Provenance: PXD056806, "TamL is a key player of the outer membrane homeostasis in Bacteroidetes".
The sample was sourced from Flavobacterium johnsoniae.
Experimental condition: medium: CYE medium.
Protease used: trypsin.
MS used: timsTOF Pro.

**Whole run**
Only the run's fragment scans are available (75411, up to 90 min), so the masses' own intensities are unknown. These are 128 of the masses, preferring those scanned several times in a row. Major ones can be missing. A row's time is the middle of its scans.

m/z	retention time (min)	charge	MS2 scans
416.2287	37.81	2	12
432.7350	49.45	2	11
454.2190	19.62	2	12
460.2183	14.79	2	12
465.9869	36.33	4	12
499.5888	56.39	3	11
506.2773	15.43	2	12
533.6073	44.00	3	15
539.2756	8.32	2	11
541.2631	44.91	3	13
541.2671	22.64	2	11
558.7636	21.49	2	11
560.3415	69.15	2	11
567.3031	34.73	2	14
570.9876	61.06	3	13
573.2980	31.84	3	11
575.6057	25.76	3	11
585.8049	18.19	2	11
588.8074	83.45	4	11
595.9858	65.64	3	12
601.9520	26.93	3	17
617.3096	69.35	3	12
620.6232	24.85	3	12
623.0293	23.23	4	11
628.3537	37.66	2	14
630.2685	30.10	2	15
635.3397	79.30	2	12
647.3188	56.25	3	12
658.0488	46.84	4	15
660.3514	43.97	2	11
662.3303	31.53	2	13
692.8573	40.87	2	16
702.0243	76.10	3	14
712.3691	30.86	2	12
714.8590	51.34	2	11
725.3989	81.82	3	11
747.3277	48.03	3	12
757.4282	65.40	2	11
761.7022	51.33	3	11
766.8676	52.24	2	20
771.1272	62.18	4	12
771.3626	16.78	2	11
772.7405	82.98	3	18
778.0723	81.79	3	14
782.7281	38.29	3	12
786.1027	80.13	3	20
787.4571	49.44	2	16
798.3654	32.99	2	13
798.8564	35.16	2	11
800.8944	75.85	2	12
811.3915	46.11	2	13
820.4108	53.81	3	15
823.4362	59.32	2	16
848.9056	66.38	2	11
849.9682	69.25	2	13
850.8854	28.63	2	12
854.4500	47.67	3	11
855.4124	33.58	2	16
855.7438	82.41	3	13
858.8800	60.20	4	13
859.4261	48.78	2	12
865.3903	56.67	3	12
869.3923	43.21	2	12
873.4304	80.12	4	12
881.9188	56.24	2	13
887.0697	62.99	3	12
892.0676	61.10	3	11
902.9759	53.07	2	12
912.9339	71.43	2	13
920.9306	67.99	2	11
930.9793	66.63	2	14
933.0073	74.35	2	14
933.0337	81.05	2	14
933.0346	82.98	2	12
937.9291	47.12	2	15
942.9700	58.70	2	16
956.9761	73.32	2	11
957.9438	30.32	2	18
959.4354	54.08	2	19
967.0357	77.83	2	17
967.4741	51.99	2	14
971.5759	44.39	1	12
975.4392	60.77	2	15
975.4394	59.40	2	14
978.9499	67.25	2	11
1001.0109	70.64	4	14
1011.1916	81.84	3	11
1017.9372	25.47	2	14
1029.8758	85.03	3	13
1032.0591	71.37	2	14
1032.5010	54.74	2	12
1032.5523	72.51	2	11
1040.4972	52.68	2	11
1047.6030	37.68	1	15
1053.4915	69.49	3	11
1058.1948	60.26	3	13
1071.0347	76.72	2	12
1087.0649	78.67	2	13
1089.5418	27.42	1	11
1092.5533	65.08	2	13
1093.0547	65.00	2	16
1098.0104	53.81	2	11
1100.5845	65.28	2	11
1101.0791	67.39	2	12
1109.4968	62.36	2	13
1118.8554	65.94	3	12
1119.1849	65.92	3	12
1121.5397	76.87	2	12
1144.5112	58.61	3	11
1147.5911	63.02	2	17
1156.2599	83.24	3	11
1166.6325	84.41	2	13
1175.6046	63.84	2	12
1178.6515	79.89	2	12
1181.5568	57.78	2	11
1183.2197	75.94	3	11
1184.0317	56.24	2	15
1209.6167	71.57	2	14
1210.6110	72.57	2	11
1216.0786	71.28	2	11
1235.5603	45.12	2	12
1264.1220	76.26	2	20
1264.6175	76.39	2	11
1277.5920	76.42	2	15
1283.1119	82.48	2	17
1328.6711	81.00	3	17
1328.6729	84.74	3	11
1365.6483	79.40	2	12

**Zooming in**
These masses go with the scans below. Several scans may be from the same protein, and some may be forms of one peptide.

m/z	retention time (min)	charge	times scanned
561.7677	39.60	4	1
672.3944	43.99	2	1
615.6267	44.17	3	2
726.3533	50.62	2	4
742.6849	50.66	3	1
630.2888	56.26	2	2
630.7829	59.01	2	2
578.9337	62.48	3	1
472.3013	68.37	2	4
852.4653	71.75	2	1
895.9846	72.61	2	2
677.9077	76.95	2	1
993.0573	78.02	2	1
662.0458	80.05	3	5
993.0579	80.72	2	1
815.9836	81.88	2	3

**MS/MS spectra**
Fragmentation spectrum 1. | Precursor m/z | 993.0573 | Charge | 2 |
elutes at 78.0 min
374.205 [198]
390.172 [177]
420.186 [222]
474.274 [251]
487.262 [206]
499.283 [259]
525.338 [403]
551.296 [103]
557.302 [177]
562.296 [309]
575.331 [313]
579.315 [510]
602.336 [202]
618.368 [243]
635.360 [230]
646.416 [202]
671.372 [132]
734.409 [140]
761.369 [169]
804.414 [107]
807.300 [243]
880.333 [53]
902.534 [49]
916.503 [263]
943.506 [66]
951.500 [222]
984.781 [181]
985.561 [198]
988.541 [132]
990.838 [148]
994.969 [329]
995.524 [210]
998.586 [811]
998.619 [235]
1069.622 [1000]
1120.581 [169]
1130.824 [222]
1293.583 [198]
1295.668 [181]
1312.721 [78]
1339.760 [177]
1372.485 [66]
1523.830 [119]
Assigned peaks: b6 = 499.283, y5 = 575.331, b10 = 916.503, y10 = 998.586, y11 = 1069.622, y14 = 1339.760
Putative peptide: GGSALLFGNVAPGGIVN(+0.98)LVTK
Match confidence: speculative, 30%
From: TonB-dependent siderophore receptor (Fjoh_2280, A5FHK7), if the peptide is right

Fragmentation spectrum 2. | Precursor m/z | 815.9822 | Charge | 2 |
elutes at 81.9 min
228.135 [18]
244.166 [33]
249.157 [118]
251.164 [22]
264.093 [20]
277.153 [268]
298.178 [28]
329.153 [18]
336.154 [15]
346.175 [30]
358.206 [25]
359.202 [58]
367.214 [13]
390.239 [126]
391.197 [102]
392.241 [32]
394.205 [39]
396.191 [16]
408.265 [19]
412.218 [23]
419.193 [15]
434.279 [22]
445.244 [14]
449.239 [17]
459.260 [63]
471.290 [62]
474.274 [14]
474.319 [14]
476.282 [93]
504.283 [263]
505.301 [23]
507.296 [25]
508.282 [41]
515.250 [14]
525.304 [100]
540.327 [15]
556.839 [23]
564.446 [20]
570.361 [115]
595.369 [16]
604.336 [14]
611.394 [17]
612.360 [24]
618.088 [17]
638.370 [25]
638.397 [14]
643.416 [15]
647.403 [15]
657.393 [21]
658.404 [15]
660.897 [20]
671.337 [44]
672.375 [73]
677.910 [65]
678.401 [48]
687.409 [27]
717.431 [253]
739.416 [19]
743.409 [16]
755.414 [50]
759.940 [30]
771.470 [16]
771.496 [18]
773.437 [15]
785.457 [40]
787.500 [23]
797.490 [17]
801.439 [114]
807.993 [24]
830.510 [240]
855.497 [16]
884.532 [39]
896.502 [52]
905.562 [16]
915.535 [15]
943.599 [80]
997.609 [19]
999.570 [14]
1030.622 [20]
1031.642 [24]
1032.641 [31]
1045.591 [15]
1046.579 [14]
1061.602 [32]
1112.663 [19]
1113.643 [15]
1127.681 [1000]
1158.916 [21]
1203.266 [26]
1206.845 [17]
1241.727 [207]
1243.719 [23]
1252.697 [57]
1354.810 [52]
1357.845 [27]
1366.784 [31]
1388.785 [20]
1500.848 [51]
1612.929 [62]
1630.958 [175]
Assigned peaks: int(IN) = 228.135, y2 = 244.166, a2 = 249.157, b2 = 277.153, int(PSL) = 298.178, y3 = 358.206, b3 = 390.239, int(YIN) = 391.197, int(INPS) = 412.218, y4 = 471.290, int(FVIN) = 474.274, b4 = 504.283, y5 = 570.361, y11-H2O^2 = 612.360, int(PSLLFV) = 657.393, b6-NH3 = 671.337, y12^2 = 677.910, y6 = 717.431, y7 = 830.510, y8 = 943.599, y9 = 1030.622, b9 = 1061.602, y10 = 1127.681, y11 = 1241.727, y12 = 1354.810, y13-NH3 = 1500.848, precursor = 1630.958
Putative peptide: LYINPSLLFVINPK
Match confidence: firm, 99%
From: TonB-dependent siderophore receptor (Fjoh_2280, A5FHK7)

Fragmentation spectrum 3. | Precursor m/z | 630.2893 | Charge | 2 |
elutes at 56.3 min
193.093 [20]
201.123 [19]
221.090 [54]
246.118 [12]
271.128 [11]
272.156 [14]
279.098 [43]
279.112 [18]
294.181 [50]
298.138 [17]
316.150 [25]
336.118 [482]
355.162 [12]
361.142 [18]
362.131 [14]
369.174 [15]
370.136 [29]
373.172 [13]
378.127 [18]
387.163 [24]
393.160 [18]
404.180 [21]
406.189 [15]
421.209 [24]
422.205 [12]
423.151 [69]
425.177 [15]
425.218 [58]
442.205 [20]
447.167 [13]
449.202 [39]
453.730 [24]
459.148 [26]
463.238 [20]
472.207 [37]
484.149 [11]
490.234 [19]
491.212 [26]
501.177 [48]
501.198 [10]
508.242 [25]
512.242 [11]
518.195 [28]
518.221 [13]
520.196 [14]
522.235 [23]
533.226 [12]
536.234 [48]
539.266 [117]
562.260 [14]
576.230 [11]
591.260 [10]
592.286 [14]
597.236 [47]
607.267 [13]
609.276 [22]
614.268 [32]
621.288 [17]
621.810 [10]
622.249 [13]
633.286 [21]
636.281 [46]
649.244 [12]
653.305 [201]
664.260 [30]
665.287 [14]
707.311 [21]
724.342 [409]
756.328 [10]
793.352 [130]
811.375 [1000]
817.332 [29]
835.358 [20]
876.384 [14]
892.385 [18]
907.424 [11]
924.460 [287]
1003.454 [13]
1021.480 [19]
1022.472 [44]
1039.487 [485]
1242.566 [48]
Assigned peaks: int(LS) = 201.123, b2 = 221.090, int(YD) = 279.098, y2 = 294.181, int(DLS-H2O) = 298.138, int(DLS) = 316.150, b3 = 336.118, int(SANN) = 387.163, int(NMF) = 393.160, y7^2 = 406.189, a4 = 421.209, y3 = 425.218, b4 = 449.202, y8-H2O^2 = 453.730, a5 = 508.242, b5-H2O = 518.221, y4-NH3 = 522.235, b5 = 536.234, y4 = 539.266, b6 = 607.267, precursor-H2O^2 = 621.288, y5-NH3 = 636.281, y5 = 653.305, y6-NH3 = 707.311, y6 = 724.342, y7 = 811.375, b8 = 835.358, y8-NH3 = 907.424, y8 = 924.460, y9-H2O = 1021.480, y9-NH3 = 1022.472, y9 = 1039.487
Putative peptide: GYDLSANNMFK
Match confidence: firm, 99%
From: TonB-dependent siderophore receptor (Fjoh_2280, A5FHK7)

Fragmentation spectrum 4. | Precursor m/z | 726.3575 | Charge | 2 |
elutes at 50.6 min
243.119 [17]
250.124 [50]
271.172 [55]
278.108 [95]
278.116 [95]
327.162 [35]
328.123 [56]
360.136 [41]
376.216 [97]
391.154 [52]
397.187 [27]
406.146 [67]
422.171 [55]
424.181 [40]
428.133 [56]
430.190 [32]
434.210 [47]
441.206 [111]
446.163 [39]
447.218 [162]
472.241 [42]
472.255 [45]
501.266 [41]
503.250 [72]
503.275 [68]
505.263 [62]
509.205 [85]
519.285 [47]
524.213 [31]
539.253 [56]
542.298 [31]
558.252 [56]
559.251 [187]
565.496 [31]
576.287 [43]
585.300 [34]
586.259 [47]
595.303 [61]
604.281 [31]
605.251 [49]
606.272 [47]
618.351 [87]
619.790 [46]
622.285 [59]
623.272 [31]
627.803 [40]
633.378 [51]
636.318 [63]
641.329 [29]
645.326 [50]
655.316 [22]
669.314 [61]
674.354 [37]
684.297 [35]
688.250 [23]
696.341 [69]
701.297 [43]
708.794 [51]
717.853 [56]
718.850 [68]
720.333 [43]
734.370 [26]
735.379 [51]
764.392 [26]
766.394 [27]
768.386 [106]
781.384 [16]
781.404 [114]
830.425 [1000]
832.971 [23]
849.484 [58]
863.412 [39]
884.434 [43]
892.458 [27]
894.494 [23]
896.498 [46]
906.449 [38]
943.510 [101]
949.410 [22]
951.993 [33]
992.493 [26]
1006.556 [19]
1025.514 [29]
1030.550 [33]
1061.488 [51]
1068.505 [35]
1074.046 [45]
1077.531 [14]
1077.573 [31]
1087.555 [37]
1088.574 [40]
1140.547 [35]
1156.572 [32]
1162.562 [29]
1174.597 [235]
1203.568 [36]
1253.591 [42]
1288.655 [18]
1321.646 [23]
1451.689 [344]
Assigned peaks: a2 = 250.124, b2 = 278.116, b4 = 422.171, y9^2 = 472.255, y5-H2O = 501.266, b5 = 509.205, y5 = 519.285, b6-H2O = 604.281, b6-NH3 = 605.251, y6 = 618.351, b6 = 622.285, y13-NH3^2 = 636.318, precursor-NH3^2 = 717.853, y8 = 830.425, y9 = 943.510, y10 = 1030.550, y11 = 1087.555, y12-H2O = 1156.572, y12 = 1174.597, y13 = 1288.655
Putative peptide: YNSGSIPDVSGLDK
Match confidence: firm, 99%
From: TonB-dependent siderophore receptor (Fjoh_2280, A5FHK7)

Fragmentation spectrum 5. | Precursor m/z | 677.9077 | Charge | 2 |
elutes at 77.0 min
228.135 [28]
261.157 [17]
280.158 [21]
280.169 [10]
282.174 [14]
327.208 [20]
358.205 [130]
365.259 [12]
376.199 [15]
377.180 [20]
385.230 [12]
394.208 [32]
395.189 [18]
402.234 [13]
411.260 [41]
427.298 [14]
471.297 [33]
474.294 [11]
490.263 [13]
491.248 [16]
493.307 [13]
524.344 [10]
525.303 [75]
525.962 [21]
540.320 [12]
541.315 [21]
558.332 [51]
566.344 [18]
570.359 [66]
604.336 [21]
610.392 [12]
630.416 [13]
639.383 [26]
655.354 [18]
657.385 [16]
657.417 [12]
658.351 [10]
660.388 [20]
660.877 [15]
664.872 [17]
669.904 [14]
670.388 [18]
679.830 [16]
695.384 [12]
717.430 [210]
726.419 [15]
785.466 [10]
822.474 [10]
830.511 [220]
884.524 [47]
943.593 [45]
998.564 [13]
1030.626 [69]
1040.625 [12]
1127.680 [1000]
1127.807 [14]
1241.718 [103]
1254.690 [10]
Against scan 2, this peptide measures about 276.15 Da lighter. The peaks in common include scan 2's y4, y5, y6, y7, y8, y9, y10 and y11. Shifted by that mass: that scan's b4 to 228.135 (b2 here), b9 to 785.466 (b7 here).
Assigned peaks: b2 = 228.135, int(LF) = 261.157, y3 = 358.205, b4-H2O = 394.208, b4-NH3 = 395.189, int(PSLL) = 411.260, y4 = 471.297, b5 = 525.303, y5 = 570.359, y6 = 717.430, b7 = 785.466, y7 = 830.511, b8 = 884.524, y8 = 943.593, y9 = 1030.626, y10 = 1127.680, y11 = 1241.718
Putative peptide: INPSLLFVINPK
Match confidence: firm, 99%
From: TonB-dependent siderophore receptor (Fjoh_2280, A5FHK7)

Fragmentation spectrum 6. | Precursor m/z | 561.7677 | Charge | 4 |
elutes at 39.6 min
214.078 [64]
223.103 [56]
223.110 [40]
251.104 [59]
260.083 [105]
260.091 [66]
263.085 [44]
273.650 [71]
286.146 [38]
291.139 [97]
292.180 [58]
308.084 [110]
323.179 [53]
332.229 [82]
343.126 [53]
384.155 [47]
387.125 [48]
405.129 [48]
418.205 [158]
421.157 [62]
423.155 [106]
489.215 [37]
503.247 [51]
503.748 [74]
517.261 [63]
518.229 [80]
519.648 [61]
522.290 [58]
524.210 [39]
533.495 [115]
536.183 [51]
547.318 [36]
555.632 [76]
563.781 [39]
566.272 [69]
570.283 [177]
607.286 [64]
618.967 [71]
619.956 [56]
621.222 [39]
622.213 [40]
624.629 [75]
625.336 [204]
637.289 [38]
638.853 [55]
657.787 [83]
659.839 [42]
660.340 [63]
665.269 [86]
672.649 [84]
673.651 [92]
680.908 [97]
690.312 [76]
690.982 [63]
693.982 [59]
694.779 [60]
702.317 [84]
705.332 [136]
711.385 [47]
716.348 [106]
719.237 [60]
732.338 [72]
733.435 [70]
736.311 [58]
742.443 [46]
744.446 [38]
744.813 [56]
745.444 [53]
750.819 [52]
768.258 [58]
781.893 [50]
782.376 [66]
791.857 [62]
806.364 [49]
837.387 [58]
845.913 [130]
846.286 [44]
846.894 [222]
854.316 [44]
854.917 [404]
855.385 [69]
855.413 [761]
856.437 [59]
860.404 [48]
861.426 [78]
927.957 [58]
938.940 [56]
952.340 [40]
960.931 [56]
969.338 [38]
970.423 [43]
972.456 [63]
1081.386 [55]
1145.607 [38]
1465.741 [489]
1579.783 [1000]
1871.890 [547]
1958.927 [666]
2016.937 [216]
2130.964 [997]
Assigned peaks: int(SY-CO) = 223.110, int(SY) = 251.104, y4^2 = 273.650, y2-H2O = 286.146, y3 = 418.205, int(N(+0.98)GSY) = 423.155, b5-H2O = 518.229, y18^4 = 533.495, y14^3 = 570.283, y15^3 = 624.629, y10^2 = 625.336, b6 = 665.269, y17^3 = 672.649, y6 = 744.446, b13^2 = 750.819, y13-NH3^2 = 781.893, y14-H2O^2 = 845.913, y14^2 = 854.917, y14^2 13C = 855.413, y9-NH3 = 1145.607, y12 = 1465.741, y13 = 1579.783, y15 = 1871.890, y16 = 1958.927, y18 = 2130.964
Putative peptide: IN(+0.98)GSYENSESFRDVVKNER
Match confidence: good, 95%
From: TonB-dependent siderophore receptor (Fjoh_2280, A5FHK7)

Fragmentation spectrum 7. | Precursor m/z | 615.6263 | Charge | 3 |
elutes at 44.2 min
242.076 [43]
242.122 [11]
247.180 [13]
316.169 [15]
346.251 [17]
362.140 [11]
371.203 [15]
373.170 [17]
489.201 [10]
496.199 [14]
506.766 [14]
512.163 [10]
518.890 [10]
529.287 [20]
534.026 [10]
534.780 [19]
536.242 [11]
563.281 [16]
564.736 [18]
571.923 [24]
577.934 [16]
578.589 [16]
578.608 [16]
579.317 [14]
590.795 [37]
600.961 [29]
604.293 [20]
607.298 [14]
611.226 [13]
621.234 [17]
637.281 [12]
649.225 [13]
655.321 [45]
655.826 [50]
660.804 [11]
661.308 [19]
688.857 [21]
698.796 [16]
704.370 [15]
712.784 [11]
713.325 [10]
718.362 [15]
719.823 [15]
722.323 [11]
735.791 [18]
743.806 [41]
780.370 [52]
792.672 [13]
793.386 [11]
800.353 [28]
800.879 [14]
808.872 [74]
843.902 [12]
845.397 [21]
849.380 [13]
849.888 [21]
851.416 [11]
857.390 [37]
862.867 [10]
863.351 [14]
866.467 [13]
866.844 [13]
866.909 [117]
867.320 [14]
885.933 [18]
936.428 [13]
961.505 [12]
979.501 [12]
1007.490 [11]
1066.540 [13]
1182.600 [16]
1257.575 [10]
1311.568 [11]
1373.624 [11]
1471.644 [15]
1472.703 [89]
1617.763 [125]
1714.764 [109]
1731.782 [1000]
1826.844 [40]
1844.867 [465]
Against scan 6, the neutral mass is about 399.18 Da lighter. Moved by the same mass, divided by the ion's charge: that scan's y12 to 1066.540 (y9 here), y14^2 to 655.321 (y11^2 here), y15 to 1472.703 (y12 here), y18 to 1731.782 (y15 here).
Assigned peaks: int(RDV) = 371.203, b4 = 373.170, b5 = 536.242, y15^3 = 577.934, y10^2 = 590.795, y11^2 = 655.321, y11^2 13C = 655.826, y13^2 = 780.370, b14^2 = 800.353, y14^2 = 808.872, b15^2 = 849.888, y15-H2O^2 = 857.390, y8-H2O = 961.505, y9 = 1066.540, y12 = 1472.703, y15-NH3 = 1714.764, y15 = 1731.782, precursor = 1844.867
Putative peptide: IN(+0.98)GSYENSESFRDVVK
Match confidence: firm, 98%
From: TonB-dependent siderophore receptor (Fjoh_2280, A5FHK7)

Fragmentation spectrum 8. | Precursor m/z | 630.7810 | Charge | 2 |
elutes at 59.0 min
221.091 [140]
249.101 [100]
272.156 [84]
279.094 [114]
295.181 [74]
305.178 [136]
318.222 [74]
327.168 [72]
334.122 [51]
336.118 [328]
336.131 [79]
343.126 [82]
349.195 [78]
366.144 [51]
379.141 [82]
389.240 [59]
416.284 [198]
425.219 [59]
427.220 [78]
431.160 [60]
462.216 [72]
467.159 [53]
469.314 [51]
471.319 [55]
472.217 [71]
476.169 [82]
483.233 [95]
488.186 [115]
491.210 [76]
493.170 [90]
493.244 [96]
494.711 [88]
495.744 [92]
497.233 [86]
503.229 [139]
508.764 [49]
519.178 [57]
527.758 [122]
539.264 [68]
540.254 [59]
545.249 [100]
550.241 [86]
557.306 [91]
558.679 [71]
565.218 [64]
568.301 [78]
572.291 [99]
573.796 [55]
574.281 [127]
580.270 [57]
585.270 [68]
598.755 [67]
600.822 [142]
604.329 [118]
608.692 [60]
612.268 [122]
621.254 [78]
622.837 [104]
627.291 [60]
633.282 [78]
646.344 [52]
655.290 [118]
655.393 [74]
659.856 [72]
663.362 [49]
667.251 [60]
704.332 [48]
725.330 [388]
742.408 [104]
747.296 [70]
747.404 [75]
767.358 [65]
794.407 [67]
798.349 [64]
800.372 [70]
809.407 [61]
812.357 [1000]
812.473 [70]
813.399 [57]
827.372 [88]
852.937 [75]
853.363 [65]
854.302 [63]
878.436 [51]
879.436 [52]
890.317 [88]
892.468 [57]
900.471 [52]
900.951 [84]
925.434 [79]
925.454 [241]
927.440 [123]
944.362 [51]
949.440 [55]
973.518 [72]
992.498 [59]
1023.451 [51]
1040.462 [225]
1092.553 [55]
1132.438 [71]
Compared with scan 3, the neutral mass is about 0.98 Da heavier. Shared peaks include scan 3's b2, b3, y3 and y4. Moved by the same mass: scan 3's y6 to 725.330, y7 to 812.357, y8 to 925.454, y9 to 1040.462.
Assigned peaks: b2 = 221.091, b3 = 336.118, y3 = 425.219, y4 = 539.264, y6 = 725.330, y7 = 812.357, y8 = 925.454, y9-NH3 = 1023.451, y9 = 1040.462
Putative peptide: GYDLSAN(+0.98)NMFK
Match confidence: fair, 65%
Alternatives: GYDLSANN(+0.98)MFK, speculative, 35%
The doubt is over which residue is modified.
From: TonB-dependent siderophore receptor (Fjoh_2280, A5FHK7)

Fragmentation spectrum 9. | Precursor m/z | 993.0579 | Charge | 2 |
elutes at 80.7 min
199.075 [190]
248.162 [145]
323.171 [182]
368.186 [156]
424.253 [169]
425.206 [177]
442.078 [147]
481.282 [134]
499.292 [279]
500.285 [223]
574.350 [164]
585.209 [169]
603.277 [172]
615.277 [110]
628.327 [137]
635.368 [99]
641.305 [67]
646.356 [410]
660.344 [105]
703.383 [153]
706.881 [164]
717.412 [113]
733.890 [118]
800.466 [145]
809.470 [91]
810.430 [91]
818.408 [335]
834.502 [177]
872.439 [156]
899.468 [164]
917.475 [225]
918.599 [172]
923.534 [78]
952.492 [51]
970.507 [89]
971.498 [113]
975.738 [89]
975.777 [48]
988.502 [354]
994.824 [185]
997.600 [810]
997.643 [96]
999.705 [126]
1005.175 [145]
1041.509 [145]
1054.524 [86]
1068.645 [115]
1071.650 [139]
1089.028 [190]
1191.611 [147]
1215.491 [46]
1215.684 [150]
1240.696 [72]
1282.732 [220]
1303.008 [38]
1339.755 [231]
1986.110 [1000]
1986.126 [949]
Assigned peaks: y2 = 248.162, b5-H2O = 368.186, int(PGGIV) = 424.253, b6-H2O = 481.282, b6 = 499.292, y5 = 574.350, b7 = 646.356, b8 = 703.383, y16^2 = 800.466, b9 = 818.408, b10-H2O = 899.468, b10 = 917.475, b11-H2O = 970.507, b11-NH3 = 971.498, b11 = 988.502, y10 = 997.600, y11 = 1068.645, y13 = 1282.732, y14 = 1339.755
Putative peptide: GGSALLFGN(+0.98)VAPGGIVNLVTK
Match confidence: good, 90%
From: TonB-dependent siderophore receptor (Fjoh_2280, A5FHK7)

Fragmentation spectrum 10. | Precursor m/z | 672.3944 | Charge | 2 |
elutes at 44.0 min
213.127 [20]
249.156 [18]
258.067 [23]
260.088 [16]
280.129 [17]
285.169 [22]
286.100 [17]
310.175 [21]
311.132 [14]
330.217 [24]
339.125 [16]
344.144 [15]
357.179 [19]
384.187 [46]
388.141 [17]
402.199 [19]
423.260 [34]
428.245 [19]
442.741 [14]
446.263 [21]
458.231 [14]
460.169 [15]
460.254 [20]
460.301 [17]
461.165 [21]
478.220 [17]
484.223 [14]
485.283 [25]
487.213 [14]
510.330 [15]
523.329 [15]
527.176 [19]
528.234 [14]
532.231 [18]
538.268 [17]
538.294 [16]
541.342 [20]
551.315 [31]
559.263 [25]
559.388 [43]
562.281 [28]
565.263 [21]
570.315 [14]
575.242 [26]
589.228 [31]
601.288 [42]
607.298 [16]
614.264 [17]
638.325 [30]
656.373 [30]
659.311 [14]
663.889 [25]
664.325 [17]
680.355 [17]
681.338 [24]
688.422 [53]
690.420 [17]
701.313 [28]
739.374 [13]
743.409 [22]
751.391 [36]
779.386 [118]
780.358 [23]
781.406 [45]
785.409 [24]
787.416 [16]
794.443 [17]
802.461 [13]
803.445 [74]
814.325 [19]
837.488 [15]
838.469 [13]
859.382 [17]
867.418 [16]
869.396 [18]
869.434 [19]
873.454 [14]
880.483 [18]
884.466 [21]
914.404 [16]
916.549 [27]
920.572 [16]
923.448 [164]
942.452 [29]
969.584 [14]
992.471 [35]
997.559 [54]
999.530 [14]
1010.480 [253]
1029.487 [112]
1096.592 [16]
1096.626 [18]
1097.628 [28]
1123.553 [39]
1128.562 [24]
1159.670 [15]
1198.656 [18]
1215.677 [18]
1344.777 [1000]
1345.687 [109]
Assigned peaks: b4 = 428.245, b8^2 = 442.741, b5-H2O = 523.329, b5 = 541.342, y5 = 559.388, b6 = 656.373, precursor-NH3^2 = 663.889, y6 = 688.422, b7 = 785.409, y7 = 803.445, b8 = 884.466, y8 = 916.549, b9 = 997.559, b10 = 1096.626, y11-NH3 = 1198.656, y11 = 1215.677
Putative peptide: KGEILN(+0.98)EVIVTK
Match confidence: fair, 80%
From: TonB-dependent siderophore receptor (Fjoh_2280, A5FHK7), if the peptide is right

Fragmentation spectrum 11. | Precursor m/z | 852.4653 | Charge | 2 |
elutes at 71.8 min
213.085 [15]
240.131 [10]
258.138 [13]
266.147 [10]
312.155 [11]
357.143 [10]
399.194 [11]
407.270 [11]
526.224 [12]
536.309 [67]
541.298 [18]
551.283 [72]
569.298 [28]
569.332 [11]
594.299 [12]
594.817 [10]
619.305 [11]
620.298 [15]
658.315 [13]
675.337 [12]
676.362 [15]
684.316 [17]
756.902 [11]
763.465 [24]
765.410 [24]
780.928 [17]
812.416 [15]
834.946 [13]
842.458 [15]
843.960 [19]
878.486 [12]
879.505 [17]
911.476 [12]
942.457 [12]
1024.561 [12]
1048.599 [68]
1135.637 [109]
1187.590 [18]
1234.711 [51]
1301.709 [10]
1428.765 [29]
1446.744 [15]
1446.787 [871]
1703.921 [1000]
Assigned peaks: b3-H2O = 240.131, int(PDV) = 312.155, y3 = 407.270, y4 = 536.309, a6 = 541.298, b6-H2O = 551.283, b6 = 569.298, y6 = 763.465, precursor-NH3^2 = 843.960, y7 = 878.486, y9 = 1048.599, y10 = 1135.637, y11 = 1234.711, y13-H2O = 1428.765, y13 = 1446.787, precursor = 1703.921
Putative peptide: GSIPDVSGLDKVEFLK
Match confidence: firm, 99%
From: TonB-dependent siderophore receptor (Fjoh_2280, A5FHK7)

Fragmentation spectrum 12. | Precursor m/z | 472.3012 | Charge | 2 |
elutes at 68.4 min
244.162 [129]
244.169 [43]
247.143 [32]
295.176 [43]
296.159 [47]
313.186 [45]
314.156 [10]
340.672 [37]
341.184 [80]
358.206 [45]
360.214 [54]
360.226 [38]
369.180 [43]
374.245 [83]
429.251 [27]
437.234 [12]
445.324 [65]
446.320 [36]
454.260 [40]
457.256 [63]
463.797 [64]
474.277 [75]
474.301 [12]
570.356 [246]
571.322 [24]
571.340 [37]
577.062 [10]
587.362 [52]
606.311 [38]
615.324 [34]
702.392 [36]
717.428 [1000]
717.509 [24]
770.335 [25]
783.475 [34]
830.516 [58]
Compared with scan 5, the neutral mass is about 411.21 Da lighter. Shared peaks include scan 5's y3, y5, y6 and y7. Shifted by that mass: scan 5's b7 to 374.245 (b3 here).
Assigned peaks: y2 = 244.169, int(FV) = 247.143, y3-NH3 = 341.184, y3 = 358.206, int(LFV) = 360.226, b3 = 374.245, y4-NH3 = 454.260, precursor-NH3^2 = 463.797, y5 = 570.356, y6 = 717.428, y7 = 830.516
Putative peptide: LLFVINPK
Match confidence: firm, 99%
From: TonB-dependent siderophore receptor (Fjoh_2280, A5FHK7)

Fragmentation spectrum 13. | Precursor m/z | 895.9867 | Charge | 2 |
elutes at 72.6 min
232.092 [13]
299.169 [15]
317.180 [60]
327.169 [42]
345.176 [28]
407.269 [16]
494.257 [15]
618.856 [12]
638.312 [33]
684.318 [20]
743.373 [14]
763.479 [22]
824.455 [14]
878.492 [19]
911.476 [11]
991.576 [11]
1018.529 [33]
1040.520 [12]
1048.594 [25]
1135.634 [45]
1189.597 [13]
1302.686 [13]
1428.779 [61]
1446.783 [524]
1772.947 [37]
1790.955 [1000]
Compared with scan 11, the neutral mass is about 87.04 Da heavier. Shared peaks include scan 11's y3, y6, y7, y9, y10 and y13.
Assigned peaks: b3 = 232.092, a4 = 317.180, b4-H2O = 327.169, b4 = 345.176, y3 = 407.269, b7-H2O = 638.312, y6 = 763.479, y7 = 878.492, y8 = 991.576, y9 = 1048.594, y10 = 1135.634, y13-H2O = 1428.779, y13 = 1446.783, precursor = 1790.955
Putative peptide: SGSIPDVSGLDKVEFLK
Match confidence: firm, 99%
From: TonB-dependent siderophore receptor (Fjoh_2280, A5FHK7)

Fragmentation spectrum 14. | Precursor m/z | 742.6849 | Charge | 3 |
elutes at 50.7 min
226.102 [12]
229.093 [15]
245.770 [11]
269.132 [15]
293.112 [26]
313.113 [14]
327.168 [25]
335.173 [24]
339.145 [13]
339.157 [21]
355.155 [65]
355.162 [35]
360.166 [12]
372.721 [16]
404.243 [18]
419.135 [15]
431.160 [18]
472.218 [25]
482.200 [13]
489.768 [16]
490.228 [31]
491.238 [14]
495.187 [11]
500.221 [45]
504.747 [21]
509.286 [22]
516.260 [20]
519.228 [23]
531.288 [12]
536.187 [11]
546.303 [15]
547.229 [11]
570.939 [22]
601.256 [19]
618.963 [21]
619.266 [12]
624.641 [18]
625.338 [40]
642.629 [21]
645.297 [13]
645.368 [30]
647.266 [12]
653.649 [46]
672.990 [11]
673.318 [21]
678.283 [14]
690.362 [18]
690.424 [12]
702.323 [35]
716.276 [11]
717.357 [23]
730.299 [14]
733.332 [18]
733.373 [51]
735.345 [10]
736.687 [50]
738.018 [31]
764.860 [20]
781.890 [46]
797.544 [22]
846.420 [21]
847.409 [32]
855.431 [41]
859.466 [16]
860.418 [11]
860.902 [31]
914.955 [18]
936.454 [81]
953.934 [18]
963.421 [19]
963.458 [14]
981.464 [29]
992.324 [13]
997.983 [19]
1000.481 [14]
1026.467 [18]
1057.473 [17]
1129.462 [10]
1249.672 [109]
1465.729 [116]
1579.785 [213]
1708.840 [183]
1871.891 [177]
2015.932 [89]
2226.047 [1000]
Against scan 6, this peptide measures about 18.01 Da lighter. Recurring here: that scan's y10^2, y12, y13 and y15. Moved by the same mass: that scan's b6 to 647.266.
Assigned peaks: a4 = 327.168, b4 = 355.162, y6^2 = 372.721, b5-H2O = 500.221, y4 = 546.303, y10^2 = 625.338, y5 = 645.368, b6 = 647.266, y16^3 = 653.649, y12^2 = 733.373, precursor-H2O^3 = 736.687, y13-NH3^2 = 781.890, y14-NH3^2 = 846.420, y7 = 859.466, y15^2 = 936.454, b18^2 = 1026.467, y10 = 1249.672, y12 = 1465.729, y13 = 1579.785, y14 = 1708.840, y15 = 1871.891, y17 = 2015.932, precursor = 2226.047
Putative peptide: IN(-17.03)GSYENSESFRDVVKNER
Match confidence: fair, 70%
From: TonB-dependent siderophore receptor (Fjoh_2280, A5FHK7), if the peptide is right

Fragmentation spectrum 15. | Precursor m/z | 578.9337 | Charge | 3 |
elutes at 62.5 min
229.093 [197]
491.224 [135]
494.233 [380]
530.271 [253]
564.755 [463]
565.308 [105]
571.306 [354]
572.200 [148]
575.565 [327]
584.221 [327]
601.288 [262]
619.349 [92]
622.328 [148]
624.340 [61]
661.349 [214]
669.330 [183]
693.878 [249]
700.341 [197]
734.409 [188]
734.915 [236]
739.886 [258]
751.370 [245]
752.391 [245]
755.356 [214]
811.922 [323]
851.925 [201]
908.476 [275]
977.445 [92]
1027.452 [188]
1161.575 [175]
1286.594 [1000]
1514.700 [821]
Assigned peaks: y4 = 494.233, y5 = 622.328, y12^2 = 700.341, y11 = 1286.594, y13 = 1514.700
Putative peptide: GYDLSANNMFKN(+0.98)GFR
Match confidence: good, 85%
From: TonB-dependent siderophore receptor (Fjoh_2280, A5FHK7)

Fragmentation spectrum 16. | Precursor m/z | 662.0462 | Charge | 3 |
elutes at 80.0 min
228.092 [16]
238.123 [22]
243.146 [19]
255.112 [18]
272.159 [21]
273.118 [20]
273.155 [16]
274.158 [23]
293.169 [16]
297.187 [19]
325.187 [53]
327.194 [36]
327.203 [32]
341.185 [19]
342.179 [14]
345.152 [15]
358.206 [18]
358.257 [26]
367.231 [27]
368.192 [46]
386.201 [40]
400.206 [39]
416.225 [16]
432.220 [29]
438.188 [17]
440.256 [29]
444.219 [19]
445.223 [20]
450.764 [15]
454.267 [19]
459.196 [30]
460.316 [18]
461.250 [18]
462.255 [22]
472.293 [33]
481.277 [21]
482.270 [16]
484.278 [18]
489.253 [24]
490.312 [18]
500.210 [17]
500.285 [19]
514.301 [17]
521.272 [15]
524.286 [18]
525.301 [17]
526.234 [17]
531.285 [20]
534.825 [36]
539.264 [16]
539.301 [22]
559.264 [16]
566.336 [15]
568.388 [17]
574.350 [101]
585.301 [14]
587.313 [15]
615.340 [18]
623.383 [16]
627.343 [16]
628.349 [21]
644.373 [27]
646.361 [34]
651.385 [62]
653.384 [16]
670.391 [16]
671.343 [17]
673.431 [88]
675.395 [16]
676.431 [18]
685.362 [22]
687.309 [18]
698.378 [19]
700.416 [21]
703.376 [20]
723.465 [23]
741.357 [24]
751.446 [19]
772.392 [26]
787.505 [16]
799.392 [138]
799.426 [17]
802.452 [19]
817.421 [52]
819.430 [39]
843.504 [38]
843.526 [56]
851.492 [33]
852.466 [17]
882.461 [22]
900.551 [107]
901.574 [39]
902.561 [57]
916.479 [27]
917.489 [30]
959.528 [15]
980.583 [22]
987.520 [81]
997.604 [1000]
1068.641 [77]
Relative to scan 9, the neutral mass is about 0.98 Da lighter. Recurring here: scan 9's b7, b8, y5, y10 and y11. Moved by the same mass: scan 9's b9 to 817.421, b10 to 916.479, b11 to 987.520.
Assigned peaks: b4-H2O = 255.112, int(SAL) = 272.159, b4 = 273.118, int(VAPG) = 325.187, int(IVN) = 327.203, int(GNVA) = 342.179, a5 = 358.206, b5-H2O = 368.192, b5 = 386.201, y4 = 460.316, b6-H2O = 481.277, y11^2 = 534.825, y5 = 574.350, b7-H2O = 628.349, b7 = 646.361, y6 = 673.431, b8-H2O = 685.362, b8 = 703.376, b9 = 817.421, y8 = 843.526, y9 = 900.551, b10 = 916.479, b10 13C = 917.489, a11 = 959.528, y10-NH3 = 980.583, b11 = 987.520, y10 = 997.604, y11 = 1068.641
Putative peptide: GGSALLFGNVAPGGIVNLVTK
Match confidence: firm, 99%
From: TonB-dependent siderophore receptor (Fjoh_2280, A5FHK7)

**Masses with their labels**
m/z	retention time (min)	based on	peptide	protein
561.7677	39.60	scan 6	IN(+0.98)GSYENSESFRDVVKNER	TonB-dependent siderophore receptor (A5FHK7)
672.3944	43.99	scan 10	KGEILN(+0.98)EVIVTK (uncertain)	TonB-dependent siderophore receptor (A5FHK7), if the peptide is right
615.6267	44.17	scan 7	IN(+0.98)GSYENSESFRDVVK	TonB-dependent siderophore receptor (A5FHK7)
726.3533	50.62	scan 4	YNSGSIPDVSGLDK	TonB-dependent siderophore receptor (A5FHK7)
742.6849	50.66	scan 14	IN(-17.03)GSYENSESFRDVVKNER (uncertain)	TonB-dependent siderophore receptor (A5FHK7), if the peptide is right
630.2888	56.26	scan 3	GYDLSANNMFK	TonB-dependent siderophore receptor (A5FHK7)
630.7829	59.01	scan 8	GYDLSAN(+0.98)NMFK (site uncertain)	TonB-dependent siderophore receptor (A5FHK7)
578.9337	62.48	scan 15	GYDLSANNMFKN(+0.98)GFR	TonB-dependent siderophore receptor (A5FHK7)
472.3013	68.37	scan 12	LLFVINPK	TonB-dependent siderophore receptor (A5FHK7)
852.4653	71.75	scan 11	GSIPDVSGLDKVEFLK	TonB-dependent siderophore receptor (A5FHK7)
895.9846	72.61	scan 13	SGSIPDVSGLDKVEFLK	TonB-dependent siderophore receptor (A5FHK7)
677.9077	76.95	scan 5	INPSLLFVINPK	TonB-dependent siderophore receptor (A5FHK7)
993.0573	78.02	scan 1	GGSALLFGNVAPGGIVN(+0.98)LVTK (only a guess)	TonB-dependent siderophore receptor (A5FHK7), if the peptide is right
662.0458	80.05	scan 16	GGSALLFGNVAPGGIVNLVTK	TonB-dependent siderophore receptor (A5FHK7)
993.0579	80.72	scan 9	GGSALLFGN(+0.98)VAPGGIVNLVTK	TonB-dependent siderophore receptor (A5FHK7)
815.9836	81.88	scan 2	LYINPSLLFVINPK	TonB-dependent siderophore receptor (A5FHK7)

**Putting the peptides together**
- Scans 2, 3, 4, 5, 6, 7, 8, 9, 11, 12, 13, 15 and 16: 11 peptides of TonB-dependent siderophore receptor (Fjoh_2280, A5FHK7). These scans cover residues 115-169 and 207-239 of its 742 residues. Scans 1, 10 and 14 may belong here too.